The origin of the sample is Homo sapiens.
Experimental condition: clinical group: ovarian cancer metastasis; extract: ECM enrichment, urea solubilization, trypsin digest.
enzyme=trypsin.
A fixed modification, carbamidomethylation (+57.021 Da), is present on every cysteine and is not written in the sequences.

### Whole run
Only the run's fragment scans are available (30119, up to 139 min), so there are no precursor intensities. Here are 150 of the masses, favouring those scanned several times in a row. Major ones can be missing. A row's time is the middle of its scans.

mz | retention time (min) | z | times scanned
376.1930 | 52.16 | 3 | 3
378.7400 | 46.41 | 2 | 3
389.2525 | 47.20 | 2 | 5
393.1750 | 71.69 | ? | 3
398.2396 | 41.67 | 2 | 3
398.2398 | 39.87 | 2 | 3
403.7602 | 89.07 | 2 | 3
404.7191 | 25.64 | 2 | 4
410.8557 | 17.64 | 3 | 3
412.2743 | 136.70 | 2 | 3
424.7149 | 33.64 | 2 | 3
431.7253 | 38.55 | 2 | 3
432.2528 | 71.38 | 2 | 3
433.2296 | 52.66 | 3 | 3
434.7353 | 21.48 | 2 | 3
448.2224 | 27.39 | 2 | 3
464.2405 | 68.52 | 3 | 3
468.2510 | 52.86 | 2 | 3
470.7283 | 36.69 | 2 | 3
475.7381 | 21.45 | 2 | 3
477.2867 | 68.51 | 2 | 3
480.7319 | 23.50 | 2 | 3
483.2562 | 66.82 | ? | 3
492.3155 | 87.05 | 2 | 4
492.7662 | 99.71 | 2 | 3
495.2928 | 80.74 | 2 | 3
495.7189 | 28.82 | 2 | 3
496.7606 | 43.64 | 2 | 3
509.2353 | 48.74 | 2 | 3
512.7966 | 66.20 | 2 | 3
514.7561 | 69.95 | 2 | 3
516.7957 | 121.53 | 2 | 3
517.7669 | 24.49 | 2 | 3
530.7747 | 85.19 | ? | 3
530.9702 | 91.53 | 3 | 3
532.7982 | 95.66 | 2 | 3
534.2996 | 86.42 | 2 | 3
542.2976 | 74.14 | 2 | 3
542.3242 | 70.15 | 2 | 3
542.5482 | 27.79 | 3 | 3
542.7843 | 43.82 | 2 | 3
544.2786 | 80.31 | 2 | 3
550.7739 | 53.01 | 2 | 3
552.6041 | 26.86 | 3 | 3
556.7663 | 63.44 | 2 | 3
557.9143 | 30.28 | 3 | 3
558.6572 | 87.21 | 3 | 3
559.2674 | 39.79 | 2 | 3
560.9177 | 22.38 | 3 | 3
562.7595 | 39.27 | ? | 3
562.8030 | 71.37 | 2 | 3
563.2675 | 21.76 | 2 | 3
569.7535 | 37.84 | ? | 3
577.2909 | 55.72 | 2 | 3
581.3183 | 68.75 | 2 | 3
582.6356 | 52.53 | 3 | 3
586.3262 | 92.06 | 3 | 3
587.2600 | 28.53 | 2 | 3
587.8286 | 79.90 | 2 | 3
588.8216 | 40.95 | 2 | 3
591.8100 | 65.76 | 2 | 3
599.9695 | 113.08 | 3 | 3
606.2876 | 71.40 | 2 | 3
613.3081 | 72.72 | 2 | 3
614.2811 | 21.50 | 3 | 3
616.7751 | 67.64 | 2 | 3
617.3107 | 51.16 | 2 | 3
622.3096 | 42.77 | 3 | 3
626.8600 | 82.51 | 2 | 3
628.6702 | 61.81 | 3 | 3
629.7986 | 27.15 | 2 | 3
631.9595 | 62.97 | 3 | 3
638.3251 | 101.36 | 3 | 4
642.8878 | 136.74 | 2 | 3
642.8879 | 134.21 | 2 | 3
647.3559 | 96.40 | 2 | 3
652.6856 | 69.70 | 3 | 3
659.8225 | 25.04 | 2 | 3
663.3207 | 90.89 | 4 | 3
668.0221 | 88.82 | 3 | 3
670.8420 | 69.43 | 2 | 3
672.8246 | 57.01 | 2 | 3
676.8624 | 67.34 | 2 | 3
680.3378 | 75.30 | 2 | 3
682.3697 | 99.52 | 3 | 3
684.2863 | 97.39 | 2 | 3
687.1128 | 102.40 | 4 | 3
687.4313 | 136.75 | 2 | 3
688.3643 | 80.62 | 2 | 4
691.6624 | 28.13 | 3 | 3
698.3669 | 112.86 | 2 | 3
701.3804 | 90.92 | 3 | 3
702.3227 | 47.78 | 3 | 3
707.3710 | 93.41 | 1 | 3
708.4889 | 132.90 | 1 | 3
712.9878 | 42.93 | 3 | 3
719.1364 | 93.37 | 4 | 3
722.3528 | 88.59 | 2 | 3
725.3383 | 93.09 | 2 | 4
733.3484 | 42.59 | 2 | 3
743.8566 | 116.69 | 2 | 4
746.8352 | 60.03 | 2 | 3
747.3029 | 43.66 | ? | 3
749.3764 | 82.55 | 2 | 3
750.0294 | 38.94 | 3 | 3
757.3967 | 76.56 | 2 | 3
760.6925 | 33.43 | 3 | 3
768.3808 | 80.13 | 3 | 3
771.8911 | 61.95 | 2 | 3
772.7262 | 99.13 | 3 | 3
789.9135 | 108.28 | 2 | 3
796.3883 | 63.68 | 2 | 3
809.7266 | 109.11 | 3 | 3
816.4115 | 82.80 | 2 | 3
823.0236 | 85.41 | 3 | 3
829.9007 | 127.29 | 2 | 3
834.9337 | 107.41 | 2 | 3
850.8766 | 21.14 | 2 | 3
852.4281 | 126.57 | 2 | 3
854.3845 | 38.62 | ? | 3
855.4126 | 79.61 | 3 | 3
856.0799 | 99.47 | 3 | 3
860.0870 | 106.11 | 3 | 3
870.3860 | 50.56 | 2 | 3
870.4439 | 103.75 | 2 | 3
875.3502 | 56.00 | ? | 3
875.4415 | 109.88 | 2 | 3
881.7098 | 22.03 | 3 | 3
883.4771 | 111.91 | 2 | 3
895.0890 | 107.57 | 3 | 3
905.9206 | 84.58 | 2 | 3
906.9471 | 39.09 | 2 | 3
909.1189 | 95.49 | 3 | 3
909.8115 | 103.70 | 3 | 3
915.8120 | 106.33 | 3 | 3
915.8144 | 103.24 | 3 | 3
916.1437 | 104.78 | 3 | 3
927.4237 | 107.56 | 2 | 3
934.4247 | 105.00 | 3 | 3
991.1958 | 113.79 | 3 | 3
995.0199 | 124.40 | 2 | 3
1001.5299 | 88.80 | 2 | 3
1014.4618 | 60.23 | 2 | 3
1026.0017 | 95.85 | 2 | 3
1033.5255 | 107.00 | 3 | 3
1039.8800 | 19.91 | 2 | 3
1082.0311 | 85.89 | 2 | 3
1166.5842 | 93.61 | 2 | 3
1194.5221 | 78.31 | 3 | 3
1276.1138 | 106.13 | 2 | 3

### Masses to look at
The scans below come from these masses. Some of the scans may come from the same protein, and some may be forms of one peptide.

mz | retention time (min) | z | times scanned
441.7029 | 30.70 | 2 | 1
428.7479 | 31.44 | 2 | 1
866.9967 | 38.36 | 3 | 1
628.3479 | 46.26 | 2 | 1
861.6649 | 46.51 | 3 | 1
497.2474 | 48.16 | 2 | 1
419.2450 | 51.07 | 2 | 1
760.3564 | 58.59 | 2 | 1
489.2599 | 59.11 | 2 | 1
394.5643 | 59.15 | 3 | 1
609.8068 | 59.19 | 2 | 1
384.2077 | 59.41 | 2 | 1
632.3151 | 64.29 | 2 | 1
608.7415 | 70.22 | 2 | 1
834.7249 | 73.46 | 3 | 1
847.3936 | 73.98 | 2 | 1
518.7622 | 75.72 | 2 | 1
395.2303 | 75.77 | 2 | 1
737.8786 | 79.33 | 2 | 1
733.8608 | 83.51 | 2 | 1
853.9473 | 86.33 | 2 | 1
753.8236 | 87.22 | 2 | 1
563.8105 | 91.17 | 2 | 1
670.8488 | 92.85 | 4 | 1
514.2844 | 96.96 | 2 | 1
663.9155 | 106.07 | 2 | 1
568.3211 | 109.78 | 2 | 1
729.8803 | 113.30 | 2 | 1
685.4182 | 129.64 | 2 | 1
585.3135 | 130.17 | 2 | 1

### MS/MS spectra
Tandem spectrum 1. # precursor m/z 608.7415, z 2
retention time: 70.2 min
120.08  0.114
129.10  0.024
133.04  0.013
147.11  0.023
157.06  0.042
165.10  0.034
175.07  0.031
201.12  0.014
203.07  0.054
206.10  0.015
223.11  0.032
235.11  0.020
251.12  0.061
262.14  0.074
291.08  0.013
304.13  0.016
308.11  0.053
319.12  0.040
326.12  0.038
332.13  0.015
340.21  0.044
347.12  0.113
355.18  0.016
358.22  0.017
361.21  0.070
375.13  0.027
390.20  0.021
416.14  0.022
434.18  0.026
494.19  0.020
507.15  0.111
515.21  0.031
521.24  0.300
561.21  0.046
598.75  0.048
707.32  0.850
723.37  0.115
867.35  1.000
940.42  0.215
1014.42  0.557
Ions assigned:
120.08,immonium F
129.10,y1-H2O+
133.04,immonium C(cam)
147.11,y1+
175.07,a2+
203.07,b2+
262.14,y2+
308.11,internal FC
319.12,internal CW-CO
332.13,b3-H2O+
347.12,internal CW
361.21,y3+
375.13,internal CVD
434.18,y6++
494.19,internal FCW
507.15,internal CWC
521.24,y4+
561.21,internal WCVD
707.32,y5+
867.35,y6+
1014.42,y7+
Suggested sequence: SDFCWCVDK - 0.99

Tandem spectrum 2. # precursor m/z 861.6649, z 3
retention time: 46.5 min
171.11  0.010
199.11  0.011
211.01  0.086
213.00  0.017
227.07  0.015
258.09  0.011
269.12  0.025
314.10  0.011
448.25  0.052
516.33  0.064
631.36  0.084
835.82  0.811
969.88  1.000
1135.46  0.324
Ions assigned:
171.11,internal PT-CO
199.11,internal PT
227.07,b2-H2O+
258.09,internal PC
269.12,internal PGN
314.10,b3-H2O+
448.25,y4+
835.82,y14++
969.88,y17++
1135.46,y10+
Suggested sequence: EDSDPTPGNPCYDGSHMCDTTAR - 0.60

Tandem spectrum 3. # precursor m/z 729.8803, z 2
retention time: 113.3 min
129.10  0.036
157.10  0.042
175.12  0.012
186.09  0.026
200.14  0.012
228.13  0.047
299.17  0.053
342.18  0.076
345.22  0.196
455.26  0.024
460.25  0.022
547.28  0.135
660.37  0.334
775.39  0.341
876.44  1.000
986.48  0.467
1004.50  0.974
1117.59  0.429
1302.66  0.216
Ions assigned:
129.10,a1+
157.10,b1+
175.12,y1+
186.09,internal AN
200.14,a2+
228.13,b2+
299.17,internal ANL
342.18,b3+
345.22,y3+
455.26,b4+
460.25,y4+
547.28,y5+
660.37,y6+
775.39,y7+
876.44,y8+
986.48,y9-H2O+
1004.50,y9+
1117.59,y10+
1302.66,y12+
Suggested sequence: (+43.01)-IANLQTDLSDGLR - 0.85

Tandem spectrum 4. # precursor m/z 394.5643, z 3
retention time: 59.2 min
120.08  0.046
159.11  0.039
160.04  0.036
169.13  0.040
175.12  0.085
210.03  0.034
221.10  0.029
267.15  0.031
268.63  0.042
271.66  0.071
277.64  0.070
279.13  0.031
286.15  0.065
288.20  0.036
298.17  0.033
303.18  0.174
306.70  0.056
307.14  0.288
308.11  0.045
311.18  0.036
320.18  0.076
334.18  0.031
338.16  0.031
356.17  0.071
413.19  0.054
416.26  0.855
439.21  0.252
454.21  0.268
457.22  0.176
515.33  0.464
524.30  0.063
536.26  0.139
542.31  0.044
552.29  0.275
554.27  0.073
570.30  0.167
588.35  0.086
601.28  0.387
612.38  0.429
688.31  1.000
Ions assigned:
120.08,immonium F
175.12,y1+
286.15,y2-NH3+
303.18,y2+
306.70,y5++
334.18,b6++
338.16,b3-H2O+
356.17,b3+
416.26,y3+
439.21,b4-H2O+
457.22,b4+
515.33,y4+
542.31,a5+
552.29,b5-H2O+
570.30,b5+
612.38,y5+
Suggested sequence: AFHTIPVIQR - 0.99

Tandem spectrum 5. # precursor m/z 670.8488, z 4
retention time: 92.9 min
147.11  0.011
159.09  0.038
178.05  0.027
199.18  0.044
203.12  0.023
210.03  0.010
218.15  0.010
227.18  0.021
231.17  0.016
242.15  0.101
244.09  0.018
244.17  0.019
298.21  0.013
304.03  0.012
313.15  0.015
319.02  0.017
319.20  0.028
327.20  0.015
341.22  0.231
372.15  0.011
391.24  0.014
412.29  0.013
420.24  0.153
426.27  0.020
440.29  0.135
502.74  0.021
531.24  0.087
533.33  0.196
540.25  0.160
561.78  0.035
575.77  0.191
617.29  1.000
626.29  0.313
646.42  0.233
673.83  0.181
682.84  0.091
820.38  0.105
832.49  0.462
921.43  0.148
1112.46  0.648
Ions assigned:
147.11,y1+
159.09,immonium W
199.18,internal LI-CO
203.12,a2+
218.15,y2+
227.18,internal LI
244.09,internal NE
319.20,y3+
341.22,internal LIN
372.15,internal NEQ
420.24,y4+
502.74,b9-H2O++
531.24,b10-H2O++
533.33,y5+
540.25,b10++
575.77,b11++
617.29,b12-H2O++
626.29,b12++
646.42,y6+
673.83,b13-H2O++
682.84,b13++
820.38,b7+
832.49,y7+
921.43,b8+
Suggested sequence: MVSHHN(+0.98)LTTGATLINEQWLLTTAK - 0.90

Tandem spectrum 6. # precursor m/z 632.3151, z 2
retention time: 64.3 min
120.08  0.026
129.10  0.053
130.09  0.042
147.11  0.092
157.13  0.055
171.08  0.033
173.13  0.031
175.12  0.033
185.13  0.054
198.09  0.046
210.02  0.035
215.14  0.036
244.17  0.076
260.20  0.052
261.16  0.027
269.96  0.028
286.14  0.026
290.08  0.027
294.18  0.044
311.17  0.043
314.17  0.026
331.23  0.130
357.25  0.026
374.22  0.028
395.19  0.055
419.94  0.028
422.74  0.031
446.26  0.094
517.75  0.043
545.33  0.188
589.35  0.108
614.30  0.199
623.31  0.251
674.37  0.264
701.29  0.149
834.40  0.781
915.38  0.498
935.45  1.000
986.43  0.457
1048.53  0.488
Ions assigned:
129.10,y1-H2O+
130.09,y1-NH3+
147.11,y1+
157.13,internal AL-CO
185.13,internal AL
198.09,b2-H2O+
215.14,internal LT
260.20,y2+
286.14,internal VDA
290.08,internal CE
311.17,b3-H2O+
331.23,y3+
446.26,y4+
545.33,y5+
623.31,p-H2O++
674.37,y6+
701.29,b6-H2O+
834.40,y7+
915.38,b8-H2O+
935.45,y8+
986.43,b9-H2O+
1048.53,y9+
Suggested sequence: QSLTCEVDALK - 0.99

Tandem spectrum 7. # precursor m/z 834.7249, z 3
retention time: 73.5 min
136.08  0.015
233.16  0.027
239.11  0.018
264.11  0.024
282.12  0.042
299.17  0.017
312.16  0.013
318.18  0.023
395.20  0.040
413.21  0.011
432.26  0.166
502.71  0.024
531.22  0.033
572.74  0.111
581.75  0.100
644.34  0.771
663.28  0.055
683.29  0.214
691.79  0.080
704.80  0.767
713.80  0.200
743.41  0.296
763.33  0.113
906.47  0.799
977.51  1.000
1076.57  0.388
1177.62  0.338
Ions assigned:
136.08,immonium Y
264.11,b2-H2O+
282.12,b2+
312.16,internal VPD
395.20,b3+
432.26,y4+
502.71,b8++
531.22,b9++
572.74,b10-H2O++
581.75,b10++
644.34,y6+
663.28,b11++
704.80,b12-H2O++
713.80,b12++
743.41,y7+
763.33,b13++
906.47,y8+
977.51,y9+
1076.57,y10+
1177.62,y11+
Suggested sequence: (+43.01)-THIQDNHDGTYTVAYVPDVTGR - 0.85

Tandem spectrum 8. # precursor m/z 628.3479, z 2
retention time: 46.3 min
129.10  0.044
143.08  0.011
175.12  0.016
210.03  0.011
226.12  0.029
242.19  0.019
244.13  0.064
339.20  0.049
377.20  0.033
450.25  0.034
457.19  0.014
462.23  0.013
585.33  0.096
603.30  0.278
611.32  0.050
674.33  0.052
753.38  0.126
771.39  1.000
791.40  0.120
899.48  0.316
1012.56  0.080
Ions assigned:
129.10,y1-H2O+
143.08,b1+
226.12,b2-H2O+
242.19,internal IK
244.13,b2+
339.20,b3-H2O+
377.20,y3+
450.25,y8++
457.19,internal PETE
603.30,y5+
674.33,y6+
753.38,y7-H2O+
771.39,y7+
899.48,y8+
1012.56,y9+
Suggested sequence: (+43.01)-VTIKPAPETEK - 0.85

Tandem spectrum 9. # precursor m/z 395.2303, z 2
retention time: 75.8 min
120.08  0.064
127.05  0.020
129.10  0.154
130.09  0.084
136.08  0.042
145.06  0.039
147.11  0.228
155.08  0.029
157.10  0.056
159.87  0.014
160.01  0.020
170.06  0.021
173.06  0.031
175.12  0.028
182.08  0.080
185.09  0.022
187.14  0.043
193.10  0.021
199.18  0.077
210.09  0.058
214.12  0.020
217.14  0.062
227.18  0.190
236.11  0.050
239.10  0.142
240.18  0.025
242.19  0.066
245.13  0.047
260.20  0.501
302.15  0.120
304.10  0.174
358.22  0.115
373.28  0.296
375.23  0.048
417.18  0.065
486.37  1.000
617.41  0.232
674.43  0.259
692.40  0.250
Ions assigned:
129.10,y1-H2O+
130.09,y1-NH3+
145.06,a2+
147.11,y1+
173.06,b2+
199.18,internal LL-CO
217.14,internal ML-CO
227.18,internal LL
242.19,y2-H2O+
245.13,internal ML
260.20,y2+
302.15,internal GML
304.10,b3+
358.22,internal MLL
373.28,y3+
417.18,b4+
486.37,y4+
617.41,y5+
674.43,y6+
Suggested sequence: DGMLLLK - 0.99

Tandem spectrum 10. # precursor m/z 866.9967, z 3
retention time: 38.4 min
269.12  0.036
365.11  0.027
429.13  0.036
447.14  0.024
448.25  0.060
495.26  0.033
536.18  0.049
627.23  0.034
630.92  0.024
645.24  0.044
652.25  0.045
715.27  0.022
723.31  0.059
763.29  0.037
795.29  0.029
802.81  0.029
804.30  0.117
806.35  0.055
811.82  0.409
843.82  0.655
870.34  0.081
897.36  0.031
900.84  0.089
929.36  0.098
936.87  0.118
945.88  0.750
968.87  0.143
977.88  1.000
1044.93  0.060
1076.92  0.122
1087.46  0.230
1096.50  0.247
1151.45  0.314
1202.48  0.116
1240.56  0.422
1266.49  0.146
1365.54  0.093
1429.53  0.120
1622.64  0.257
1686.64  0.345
Ions assigned:
269.12,internal PGN
429.13,b4-H2O+
447.14,b4+
448.25,y4+
536.18,internal PCYD
627.23,b6-H2O+
645.24,b6+
715.27,y12++
723.31,y6+
763.29,y13-CH4SO++
795.29,y13++
806.35,y7-CH4SO+
811.82,y14-CH4SO++
843.82,y14++
870.34,y7+
900.84,y15++
929.36,y16++
945.88,y17-CH4SO++
968.87,y17-H2O++
977.88,y17++
1044.93,y19-CH4SO++
1076.92,y19++
1087.46,y10-CH4SO+
1151.45,y10+
1202.48,y11-CH4SO+
1266.49,y11+
1365.54,y12-CH4SO+
1429.53,y12+
1622.64,y14-CH4SO+
1686.64,y14+
Suggested sequence: EDSDPTPGNPCYDGSHM(+15.99)CDTTAR - 0.99

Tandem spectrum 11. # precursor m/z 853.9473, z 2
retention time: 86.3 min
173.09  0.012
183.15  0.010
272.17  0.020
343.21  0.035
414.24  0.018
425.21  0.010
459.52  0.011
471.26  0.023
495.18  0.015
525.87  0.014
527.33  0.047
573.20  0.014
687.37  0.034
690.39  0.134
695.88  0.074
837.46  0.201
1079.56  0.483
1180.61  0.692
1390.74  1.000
Ions assigned:
173.09,b2+
272.17,y2+
343.21,y3+
414.24,y4+
527.33,y5+
687.37,y12-NH3++
690.39,y6+
695.88,y12++
837.46,y7+
1079.56,y9+
1180.61,y10+
1390.74,y12+
Suggested sequence: TAGSPLTNQFYLAAPR - 0.99

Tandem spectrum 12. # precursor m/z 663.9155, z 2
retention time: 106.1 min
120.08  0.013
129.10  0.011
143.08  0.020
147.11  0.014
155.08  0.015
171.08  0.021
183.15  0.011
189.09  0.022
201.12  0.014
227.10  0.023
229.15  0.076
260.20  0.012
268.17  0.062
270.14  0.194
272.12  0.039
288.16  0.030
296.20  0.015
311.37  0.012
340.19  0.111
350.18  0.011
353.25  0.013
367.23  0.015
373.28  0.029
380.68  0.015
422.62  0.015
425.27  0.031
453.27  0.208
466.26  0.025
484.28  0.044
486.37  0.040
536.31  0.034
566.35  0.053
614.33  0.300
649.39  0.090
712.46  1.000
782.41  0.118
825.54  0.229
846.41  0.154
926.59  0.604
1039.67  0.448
Ions assigned:
129.10,y1-H2O+
147.11,y1+
171.08,b2-H2O+
189.09,b2+
201.12,internal TV
227.10,internal PE
260.20,y2+
270.14,b3-H2O+
288.16,b3+
340.19,internal IPE
373.28,y3+
425.27,internal LTIP
453.27,internal IPEI
484.28,b5-H2O+
486.37,y4+
566.35,internal PEIII
712.46,y6+
825.54,y7+
926.59,y8+
1039.67,y9+
Suggested sequence: STVLTIPEIIIK - 0.99

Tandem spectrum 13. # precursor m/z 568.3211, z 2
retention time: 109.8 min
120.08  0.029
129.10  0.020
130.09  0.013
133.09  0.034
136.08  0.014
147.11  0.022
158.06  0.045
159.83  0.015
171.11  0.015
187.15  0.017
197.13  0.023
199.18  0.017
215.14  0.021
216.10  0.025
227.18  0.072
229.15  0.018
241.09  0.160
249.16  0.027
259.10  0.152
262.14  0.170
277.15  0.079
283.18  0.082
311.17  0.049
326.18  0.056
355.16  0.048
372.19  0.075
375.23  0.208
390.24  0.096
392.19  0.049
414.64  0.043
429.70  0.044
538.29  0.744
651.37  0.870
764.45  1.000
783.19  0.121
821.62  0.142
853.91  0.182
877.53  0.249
Ions assigned:
129.10,y1-H2O+
130.09,y1-NH3+
136.08,immonium Y
147.11,y1+
158.06,b1+
187.15,internal TL-CO
197.13,internal TL-H2O
199.18,internal LI-CO
215.14,internal TL
227.18,internal LI
241.09,b2-H2O+
249.16,internal IY-CO
259.10,b2+
262.14,y2+
277.15,internal IY
355.16,b3-NH3+
372.19,b3+
375.23,y3+
390.24,internal IIY
538.29,y4+
651.37,y5+
764.45,y6+
877.53,y7+
Suggested sequence: (+43.01)-NTLIIYLDK - 0.90

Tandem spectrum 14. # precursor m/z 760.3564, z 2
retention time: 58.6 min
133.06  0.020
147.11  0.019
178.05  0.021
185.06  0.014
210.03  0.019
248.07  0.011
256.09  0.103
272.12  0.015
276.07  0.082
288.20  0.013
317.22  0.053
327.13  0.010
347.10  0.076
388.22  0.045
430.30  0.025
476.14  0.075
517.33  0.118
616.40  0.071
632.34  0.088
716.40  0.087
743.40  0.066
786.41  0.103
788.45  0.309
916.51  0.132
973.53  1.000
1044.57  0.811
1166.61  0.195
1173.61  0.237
Ions assigned:
147.11,y1+
248.07,a2+
272.12,internal AEA
276.07,b2+
317.22,y3+
347.10,b3+
430.30,y4+
476.14,b4+
517.33,y5+
616.40,y6+
788.45,y8+
916.51,y9+
973.53,y10+
1044.57,y11+
1173.61,y12+
Suggested sequence: DCAEAGQGDVSIGIK - 0.99

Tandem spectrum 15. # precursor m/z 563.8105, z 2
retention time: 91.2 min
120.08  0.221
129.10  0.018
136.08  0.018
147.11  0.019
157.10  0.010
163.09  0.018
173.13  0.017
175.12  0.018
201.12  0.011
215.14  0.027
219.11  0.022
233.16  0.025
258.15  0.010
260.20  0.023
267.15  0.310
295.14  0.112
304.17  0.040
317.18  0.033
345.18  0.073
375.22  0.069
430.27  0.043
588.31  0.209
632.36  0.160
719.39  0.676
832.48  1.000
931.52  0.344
Ions assigned:
120.08,immonium F
129.10,y1-H2O+
147.11,y1+
173.13,internal LS-CO
201.12,internal LS
258.15,internal SGL
267.15,a2+
295.14,b2+
345.18,internal LSSG
375.22,y3+
632.36,y6+
719.39,y7+
832.48,y8+
Suggested sequence: FFLSSGLIDK - 0.98

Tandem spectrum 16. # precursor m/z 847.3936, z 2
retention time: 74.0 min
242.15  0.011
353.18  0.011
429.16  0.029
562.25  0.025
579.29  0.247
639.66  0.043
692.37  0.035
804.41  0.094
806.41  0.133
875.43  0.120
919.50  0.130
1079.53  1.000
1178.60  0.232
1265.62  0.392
Ions assigned:
429.16,b4+
579.29,y5+
692.37,y6+
806.41,y7+
919.50,y8+
1079.53,y9+
1178.60,y10+
1265.62,y11+
Suggested sequence: CGPNSVCINLPGSYR - 0.99

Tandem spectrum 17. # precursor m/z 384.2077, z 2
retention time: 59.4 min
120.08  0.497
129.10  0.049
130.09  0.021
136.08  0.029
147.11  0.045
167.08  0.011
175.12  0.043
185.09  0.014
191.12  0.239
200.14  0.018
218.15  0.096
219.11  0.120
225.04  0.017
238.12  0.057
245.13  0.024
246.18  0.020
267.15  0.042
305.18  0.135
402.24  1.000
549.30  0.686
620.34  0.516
Ions assigned:
120.08,immonium F
129.10,y1-H2O+
130.09,y1-NH3+
147.11,y1+
167.08,internal PS-H2O
185.09,internal PS
191.12,a2+
200.14,y2-H2O+
218.15,y2+
219.11,b2+
245.13,internal FP
305.18,y3+
402.24,y4+
549.30,y5+
620.34,y6+
Suggested sequence: FAFPSAK - 0.99

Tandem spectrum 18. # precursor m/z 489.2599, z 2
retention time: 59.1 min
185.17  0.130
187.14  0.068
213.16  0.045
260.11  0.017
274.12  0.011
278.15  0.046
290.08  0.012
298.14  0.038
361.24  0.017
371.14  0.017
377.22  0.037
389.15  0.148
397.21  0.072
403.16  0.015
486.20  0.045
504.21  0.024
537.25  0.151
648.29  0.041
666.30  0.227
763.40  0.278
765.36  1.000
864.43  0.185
Ions assigned:
185.17,a2+
213.16,b2+
260.11,internal CV
278.15,y2+
290.08,internal EC
371.14,internal VEC-H2O
377.22,y3+
389.15,internal VEC
537.25,y4+
648.29,y5-H2O+
666.30,y5+
765.36,y6+
864.43,y7+
Suggested sequence: LVVECVMK - 0.99

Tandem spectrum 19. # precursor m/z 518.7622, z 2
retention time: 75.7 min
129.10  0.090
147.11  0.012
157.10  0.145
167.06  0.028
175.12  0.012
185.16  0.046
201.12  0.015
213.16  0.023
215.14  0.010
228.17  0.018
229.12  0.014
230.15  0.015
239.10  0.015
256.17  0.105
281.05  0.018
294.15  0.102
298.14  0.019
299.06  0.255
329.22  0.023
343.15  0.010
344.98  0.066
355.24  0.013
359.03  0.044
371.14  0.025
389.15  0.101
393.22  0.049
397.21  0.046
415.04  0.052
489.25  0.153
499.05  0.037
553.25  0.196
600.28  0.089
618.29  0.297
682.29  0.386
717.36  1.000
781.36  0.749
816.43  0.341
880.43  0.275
Ions assigned:
129.10,a1+
147.11,y1+
157.10,b1+
201.12,internal VE-CO
228.17,a2+
229.12,internal VE
230.15,y2-CH4SO+
256.17,b2+
294.15,y2+
329.22,y3-CH4SO+
355.24,b3+
371.14,internal VEC-H2O
389.15,internal VEC
393.22,y3+
489.25,y4-CH4SO+
553.25,y4+
618.29,y5-CH4SO+
682.29,y5+
717.36,y6-CH4SO+
781.36,y6+
816.43,y7-CH4SO+
880.43,y7+
Suggested sequence: (+43.01)-LVVECVM(+15.99)K - 0.85

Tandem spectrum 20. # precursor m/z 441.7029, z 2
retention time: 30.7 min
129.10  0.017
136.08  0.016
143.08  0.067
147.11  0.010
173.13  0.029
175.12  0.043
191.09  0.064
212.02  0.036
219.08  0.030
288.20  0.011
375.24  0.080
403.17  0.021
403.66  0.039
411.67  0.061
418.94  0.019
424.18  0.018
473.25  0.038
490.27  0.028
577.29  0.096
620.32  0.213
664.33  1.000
Ions assigned:
175.12,y1+
191.09,a2+
219.08,b2+
288.20,y2+
375.24,y3+
490.27,y4+
577.29,y5+
664.33,y6+
Suggested sequence: SMSSDSLR - 0.99

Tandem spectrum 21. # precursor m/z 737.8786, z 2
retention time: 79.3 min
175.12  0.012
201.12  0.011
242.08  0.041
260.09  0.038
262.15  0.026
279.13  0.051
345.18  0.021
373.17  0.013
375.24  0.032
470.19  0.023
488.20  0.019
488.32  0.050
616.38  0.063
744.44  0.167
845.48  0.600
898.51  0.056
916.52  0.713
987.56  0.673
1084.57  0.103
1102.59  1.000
Ions assigned:
175.12,y1+
201.12,internal LS
242.08,b3-H2O+
260.09,b3+
262.15,y2+
345.18,a4+
373.17,b4+
375.24,y3+
470.19,b5-H2O+
488.20,b5+
488.32,y4+
616.38,y5+
744.44,y6+
845.48,y7+
898.51,y8-H2O+
916.52,y8+
987.56,y9+
1084.57,y10-H2O+
1102.59,y10+
Suggested sequence: GSDLDAATQQLLSR - 0.99

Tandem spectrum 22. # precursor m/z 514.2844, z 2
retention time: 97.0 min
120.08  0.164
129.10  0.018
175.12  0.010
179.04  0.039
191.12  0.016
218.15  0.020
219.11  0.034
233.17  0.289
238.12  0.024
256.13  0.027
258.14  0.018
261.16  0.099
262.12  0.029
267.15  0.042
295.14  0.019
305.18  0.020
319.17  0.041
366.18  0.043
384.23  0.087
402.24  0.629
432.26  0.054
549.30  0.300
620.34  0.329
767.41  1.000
Relative to scan 17, the neutral mass is about 260.15 Da heavier. Recurring here: that scan's y2+, y3+, y4+, y5+ and y6+.
Ions assigned:
120.08,immonium F
129.10,y1-H2O+
191.12,internal FA-CO
218.15,y2+
219.11,internal FA
233.17,a2+
238.12,internal PSA-H2O
256.13,internal PSA
261.16,b2+
267.15,internal FF-CO
295.14,internal FF
305.18,y3+
366.18,internal FFA
384.23,y4-H2O+
402.24,y4+
549.30,y5+
620.34,y6+
767.41,y7+
Suggested sequence: LFFAFPSAK - 0.99

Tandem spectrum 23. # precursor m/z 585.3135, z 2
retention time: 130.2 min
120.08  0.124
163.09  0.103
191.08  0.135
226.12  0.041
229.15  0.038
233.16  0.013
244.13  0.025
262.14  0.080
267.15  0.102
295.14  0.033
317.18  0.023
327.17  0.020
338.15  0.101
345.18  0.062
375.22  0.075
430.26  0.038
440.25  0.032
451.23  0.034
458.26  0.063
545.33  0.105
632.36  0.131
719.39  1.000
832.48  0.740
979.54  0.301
Against scan 15, the neutral mass is about 43.01 Da heavier. Recurring here: that scan's y3+, y6+, y7+ and y8+. Shifted by that mass: scan 15's b2+ to 338.15.
Ions assigned:
120.08,immonium F
163.09,a1+
191.08,b1+
244.13,y2-H2O+
262.14,y2+
338.15,b2+
345.18,internal LSSG
375.22,y3+
451.23,b3+
545.33,y5+
632.36,y6+
719.39,y7+
832.48,y8+
979.54,y9+
Suggested sequence: (+43.01)-FFLSSGLIDK - 0.85

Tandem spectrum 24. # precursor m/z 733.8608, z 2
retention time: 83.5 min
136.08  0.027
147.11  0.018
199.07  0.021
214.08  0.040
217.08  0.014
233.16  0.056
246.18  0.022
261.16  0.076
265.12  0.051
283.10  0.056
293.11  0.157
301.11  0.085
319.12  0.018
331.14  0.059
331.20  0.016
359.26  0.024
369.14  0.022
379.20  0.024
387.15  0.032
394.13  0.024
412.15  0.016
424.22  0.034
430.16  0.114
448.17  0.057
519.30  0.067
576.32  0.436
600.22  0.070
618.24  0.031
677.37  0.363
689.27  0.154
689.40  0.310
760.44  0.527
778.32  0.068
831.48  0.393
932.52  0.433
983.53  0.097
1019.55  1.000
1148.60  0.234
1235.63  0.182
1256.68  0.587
Ions assigned:
147.11,y1+
199.07,internal SE-H2O
214.08,b2-H2O+
217.08,internal SE
246.18,y2+
301.11,b3-H2O+
319.12,b3+
331.14,internal LGC
359.26,y3+
430.16,b4-H2O+
448.17,b4+
519.30,y4+
576.32,y5+
618.24,b6-H2O+
689.27,b7-H2O+
689.40,y6+
760.44,y7+
778.32,b8+
831.48,y8+
932.52,y9+
1019.55,y10+
1148.60,y11+
1235.63,y12+
Suggested sequence: (+43.01)-STSESTAALGCLVK - 0.85

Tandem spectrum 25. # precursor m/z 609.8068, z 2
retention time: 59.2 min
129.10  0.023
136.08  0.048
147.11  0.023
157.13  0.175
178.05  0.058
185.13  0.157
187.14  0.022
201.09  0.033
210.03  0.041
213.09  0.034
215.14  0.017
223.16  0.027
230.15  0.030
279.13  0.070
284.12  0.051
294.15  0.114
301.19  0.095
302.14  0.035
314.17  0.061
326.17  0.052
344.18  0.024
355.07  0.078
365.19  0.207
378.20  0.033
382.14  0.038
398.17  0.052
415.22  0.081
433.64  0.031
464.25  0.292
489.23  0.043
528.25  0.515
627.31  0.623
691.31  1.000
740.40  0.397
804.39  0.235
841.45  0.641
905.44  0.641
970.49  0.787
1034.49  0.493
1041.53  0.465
Ions assigned:
129.10,y1-H2O+
136.08,immonium Y
147.11,y1+
157.13,a2+
185.13,b2+
187.14,internal TL-CO
201.09,internal AE
215.14,internal TL
230.15,y2-CH4SO+
284.12,internal AET-H2O
294.15,y2+
301.19,y3-CH4SO+
302.14,internal AET
314.17,b3+
326.17,internal ETL-H2O
344.18,internal ETL
365.19,y3+
378.20,internal TLY
382.14,internal YAM(+15.99)
398.17,internal YYA
415.22,b4+
464.25,y4-CH4SO+
528.25,y4+
627.31,y5-CH4SO+
691.31,y5+
740.40,y6-CH4SO+
804.39,y6+
841.45,y7-CH4SO+
905.44,y7+
970.49,y8-CH4SO+
1034.49,y8+
1041.53,y9-CH4SO+
Suggested sequence: LAETLYYAM(+15.99)K - 0.99

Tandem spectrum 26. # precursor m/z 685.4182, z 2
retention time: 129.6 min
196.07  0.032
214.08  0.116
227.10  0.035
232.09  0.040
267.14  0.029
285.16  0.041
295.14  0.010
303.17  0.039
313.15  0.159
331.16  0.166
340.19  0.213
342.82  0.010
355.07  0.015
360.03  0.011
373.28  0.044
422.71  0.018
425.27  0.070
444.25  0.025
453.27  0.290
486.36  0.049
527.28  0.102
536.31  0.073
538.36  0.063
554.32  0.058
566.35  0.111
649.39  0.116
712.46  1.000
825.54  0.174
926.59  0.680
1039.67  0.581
Against scan 12, this peptide measures about 43.01 Da heavier. Recurring here: that scan's y3+, y4+, y6+, y7+, y8+ and y9+. Shifted by that mass: scan 12's b2+ to 232.09, b3+ to 331.16.
Ions assigned:
214.08,b2-H2O+
227.10,internal PE
232.09,b2+
303.17,a3+
313.15,b3-H2O+
331.16,b3+
340.19,internal IPE
373.28,y3+
425.27,internal LTIP
444.25,b4+
453.27,internal IPEI
486.36,y4+
527.28,b5-H2O+
566.35,internal PEIII
712.46,y6+
825.54,y7+
926.59,y8+
1039.67,y9+
Suggested sequence: (+43.01)-STVLTIPEIIIK - 0.85

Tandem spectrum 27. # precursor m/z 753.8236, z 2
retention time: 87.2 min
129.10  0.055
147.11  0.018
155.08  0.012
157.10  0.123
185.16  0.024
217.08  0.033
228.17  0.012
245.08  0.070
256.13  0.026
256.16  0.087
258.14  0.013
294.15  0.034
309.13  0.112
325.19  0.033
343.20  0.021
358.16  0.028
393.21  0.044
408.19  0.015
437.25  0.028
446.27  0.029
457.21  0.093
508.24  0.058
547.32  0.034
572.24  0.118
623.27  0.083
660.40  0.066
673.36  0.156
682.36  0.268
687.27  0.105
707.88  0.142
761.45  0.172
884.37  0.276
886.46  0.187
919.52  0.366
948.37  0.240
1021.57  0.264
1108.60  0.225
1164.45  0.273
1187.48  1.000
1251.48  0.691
Ions assigned:
129.10,a1+
147.11,y1+
157.10,b1+
228.17,a2+
256.16,b2+
294.15,y2+
325.19,b3-H2O+
343.20,b3+
393.21,y3-CH4SO+
457.21,y3+
508.24,y4-CH4SO+
572.24,y4+
623.27,y5-CH4SO+
687.27,y5+
884.37,y7-CH4SO+
948.37,y7+
1164.45,y9+
1187.48,y10-CH4SO+
1251.48,y10+
Suggested sequence: (+43.01)-LVSSENFDDYM(+15.99)K - 0.90

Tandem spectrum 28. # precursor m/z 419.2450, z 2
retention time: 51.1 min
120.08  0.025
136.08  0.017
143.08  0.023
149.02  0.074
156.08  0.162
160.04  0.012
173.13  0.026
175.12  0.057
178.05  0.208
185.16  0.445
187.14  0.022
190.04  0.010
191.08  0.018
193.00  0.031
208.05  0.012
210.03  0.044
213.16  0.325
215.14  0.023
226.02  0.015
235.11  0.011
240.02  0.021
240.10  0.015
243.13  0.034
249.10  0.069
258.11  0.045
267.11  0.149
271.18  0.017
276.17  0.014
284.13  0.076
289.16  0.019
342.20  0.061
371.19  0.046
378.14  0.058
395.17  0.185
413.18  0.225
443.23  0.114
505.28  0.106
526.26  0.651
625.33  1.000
Ions assigned:
156.08,y1+
185.16,a2+
213.16,b2+
215.14,internal LE-CO
240.10,internal EQ-H2O
243.13,internal LE
258.11,internal EQ
267.11,y2-NH3+
284.13,y2+
342.20,internal VLE
371.19,internal LEQ
395.17,y3-H2O+
413.18,y3+
526.26,y4+
625.33,y5+
Suggested sequence: VLVLEQH - 0.99

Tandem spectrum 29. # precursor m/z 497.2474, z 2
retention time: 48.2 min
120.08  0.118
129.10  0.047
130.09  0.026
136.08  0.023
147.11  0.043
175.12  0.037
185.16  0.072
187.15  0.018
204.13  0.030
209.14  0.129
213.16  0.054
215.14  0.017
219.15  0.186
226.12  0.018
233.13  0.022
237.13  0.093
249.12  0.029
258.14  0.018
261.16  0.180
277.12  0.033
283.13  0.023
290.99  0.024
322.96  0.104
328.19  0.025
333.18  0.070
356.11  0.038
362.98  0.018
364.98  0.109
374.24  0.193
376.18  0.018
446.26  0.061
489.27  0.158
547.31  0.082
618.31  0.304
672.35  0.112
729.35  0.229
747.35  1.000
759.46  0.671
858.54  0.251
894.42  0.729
Ions assigned:
120.08,immonium F
129.10,y1-H2O+
130.09,y1-NH3+
147.11,y1+
204.13,y2+
219.15,a2+
249.12,internal FE-CO
261.16,y3+
277.12,internal FE
374.24,y4+
376.18,b3+
489.27,y5+
618.31,y6+
729.35,y7-H2O+
747.35,y7+
894.42,y8+
Suggested sequence: VFEEDIGGK - 0.99

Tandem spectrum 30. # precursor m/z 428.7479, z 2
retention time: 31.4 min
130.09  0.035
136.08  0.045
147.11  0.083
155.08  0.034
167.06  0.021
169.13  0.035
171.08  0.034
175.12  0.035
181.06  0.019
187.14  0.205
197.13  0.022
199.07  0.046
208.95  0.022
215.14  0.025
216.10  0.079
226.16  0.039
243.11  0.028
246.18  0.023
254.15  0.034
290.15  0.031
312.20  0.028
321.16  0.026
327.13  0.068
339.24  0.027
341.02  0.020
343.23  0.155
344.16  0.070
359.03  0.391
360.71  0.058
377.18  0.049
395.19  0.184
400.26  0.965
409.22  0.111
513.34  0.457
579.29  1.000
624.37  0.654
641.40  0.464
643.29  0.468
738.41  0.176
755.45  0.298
Ions assigned:
130.09,y1-NH3+
147.11,y1+
155.08,internal GP
169.13,internal PV-CO
197.13,internal PV
199.07,b2-NH3+
216.10,b2+
243.11,internal NQ
246.18,y2+
254.15,internal GPV
327.13,b3-NH3+
343.23,y3+
344.16,b3+
400.26,y4+
513.34,y5+
624.37,y6-NH3+
641.40,y6+
738.41,y7-NH3+
755.45,y7+
Suggested sequence: TNQIGPVK - 0.99

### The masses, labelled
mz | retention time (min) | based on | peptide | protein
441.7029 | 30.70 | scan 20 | SMSSDSLR | F13A1
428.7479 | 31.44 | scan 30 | TNQIGPVK | NID2
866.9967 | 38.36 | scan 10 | EDSDPTPGNPCYDGSHM(+15.99)CDTTAR | NID2
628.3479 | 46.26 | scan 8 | (+43.01)-VTIKPAPETEK | C3
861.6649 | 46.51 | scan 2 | EDSDPTPGNPCYDGSHMCDTTAR (uncertain) | NID2, if the peptide is right
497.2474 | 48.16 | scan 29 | VFEEDIGGK | GPD1
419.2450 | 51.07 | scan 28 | VLVLEQH | RETSAT
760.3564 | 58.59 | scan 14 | DCAEAGQGDVSIGIK | FLNA
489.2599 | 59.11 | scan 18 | LVVECVMK | FABP4
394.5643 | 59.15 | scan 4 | AFHTIPVIQR | RETSAT
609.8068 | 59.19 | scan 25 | LAETLYYAM(+15.99)K | ANXA5
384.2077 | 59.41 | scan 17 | FAFPSAK | RETSAT
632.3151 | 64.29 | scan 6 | QSLTCEVDALK | VIM
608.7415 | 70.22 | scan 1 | SDFCWCVDK | NID2
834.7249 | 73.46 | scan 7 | (+43.01)-THIQDNHDGTYTVAYVPDVTGR | FLNA
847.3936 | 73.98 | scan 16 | CGPNSVCINLPGSYR | NID2
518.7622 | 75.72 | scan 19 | (+43.01)-LVVECVM(+15.99)K | FABP4
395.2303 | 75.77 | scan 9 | DGMLLLK | CES1
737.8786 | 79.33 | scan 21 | GSDLDAATQQLLSR | ATP5F1A
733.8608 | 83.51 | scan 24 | (+43.01)-STSESTAALGCLVK | IGHG2 (or a close relative)
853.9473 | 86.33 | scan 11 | TAGSPLTNQFYLAAPR | RETSAT
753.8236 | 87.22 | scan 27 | (+43.01)-LVSSENFDDYM(+15.99)K | FABP4 (or a close relative)
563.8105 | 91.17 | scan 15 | FFLSSGLIDK | TMEM43
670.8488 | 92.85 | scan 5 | MVSHHN(+0.98)LTTGATLINEQWLLTTAK | HP (or a close relative)
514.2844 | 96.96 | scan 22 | LFFAFPSAK | RETSAT
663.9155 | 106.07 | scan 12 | STVLTIPEIIIK | F13A1
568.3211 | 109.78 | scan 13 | (+43.01)-NTLIIYLDK | C3
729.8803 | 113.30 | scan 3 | (+43.01)-IANLQTDLSDGLR | FLNA
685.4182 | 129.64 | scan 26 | (+43.01)-STVLTIPEIIIK | F13A1
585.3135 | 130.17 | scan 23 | (+43.01)-FFLSSGLIDK | TMEM43

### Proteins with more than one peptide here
- Scans 1, 10, 16 and 30: 4 peptides of Nidogen-2 (NID2, Q14112). These scans cover residues 745-775, 812-826 and 1058-1066 of its 1375 residues. Scan 2 may belong here too.
- Scans 3, 7 and 14: 3 peptides of Filamin-A (FLNA, P21333). These scans cover residues 64-76, 795-809 and 1594-1615 of its 2647 residues.
- Scans 4, 11, 17, 22 and 28: 5 peptides of All-trans-retinol 13,14-reductase (RETSAT, Q6NUM9). These scans cover residues 93-99, 300-309, 438-446 and 516-531 of its 610 residues.
- Scans 8 and 13: 2 peptides of Complement C3 (C3, P01024). These scans cover residues 1365-1375 and 1442-1450 of its 1663 residues.
- Scans 12, 20 and 26: 2 peptides of Coagulation factor XIII A chain (F13A1, P00488). These scans cover residues 625-636 and 709-716 of its 732 residues.
- Scans 18, 19 and 27: 2 peptides of Fatty acid-binding protein, adipocyte (FABP4, P15090). These scans cover residues 11-22 and 114-121 of its 132 residues. 1 of the peptides could also come from a close relative.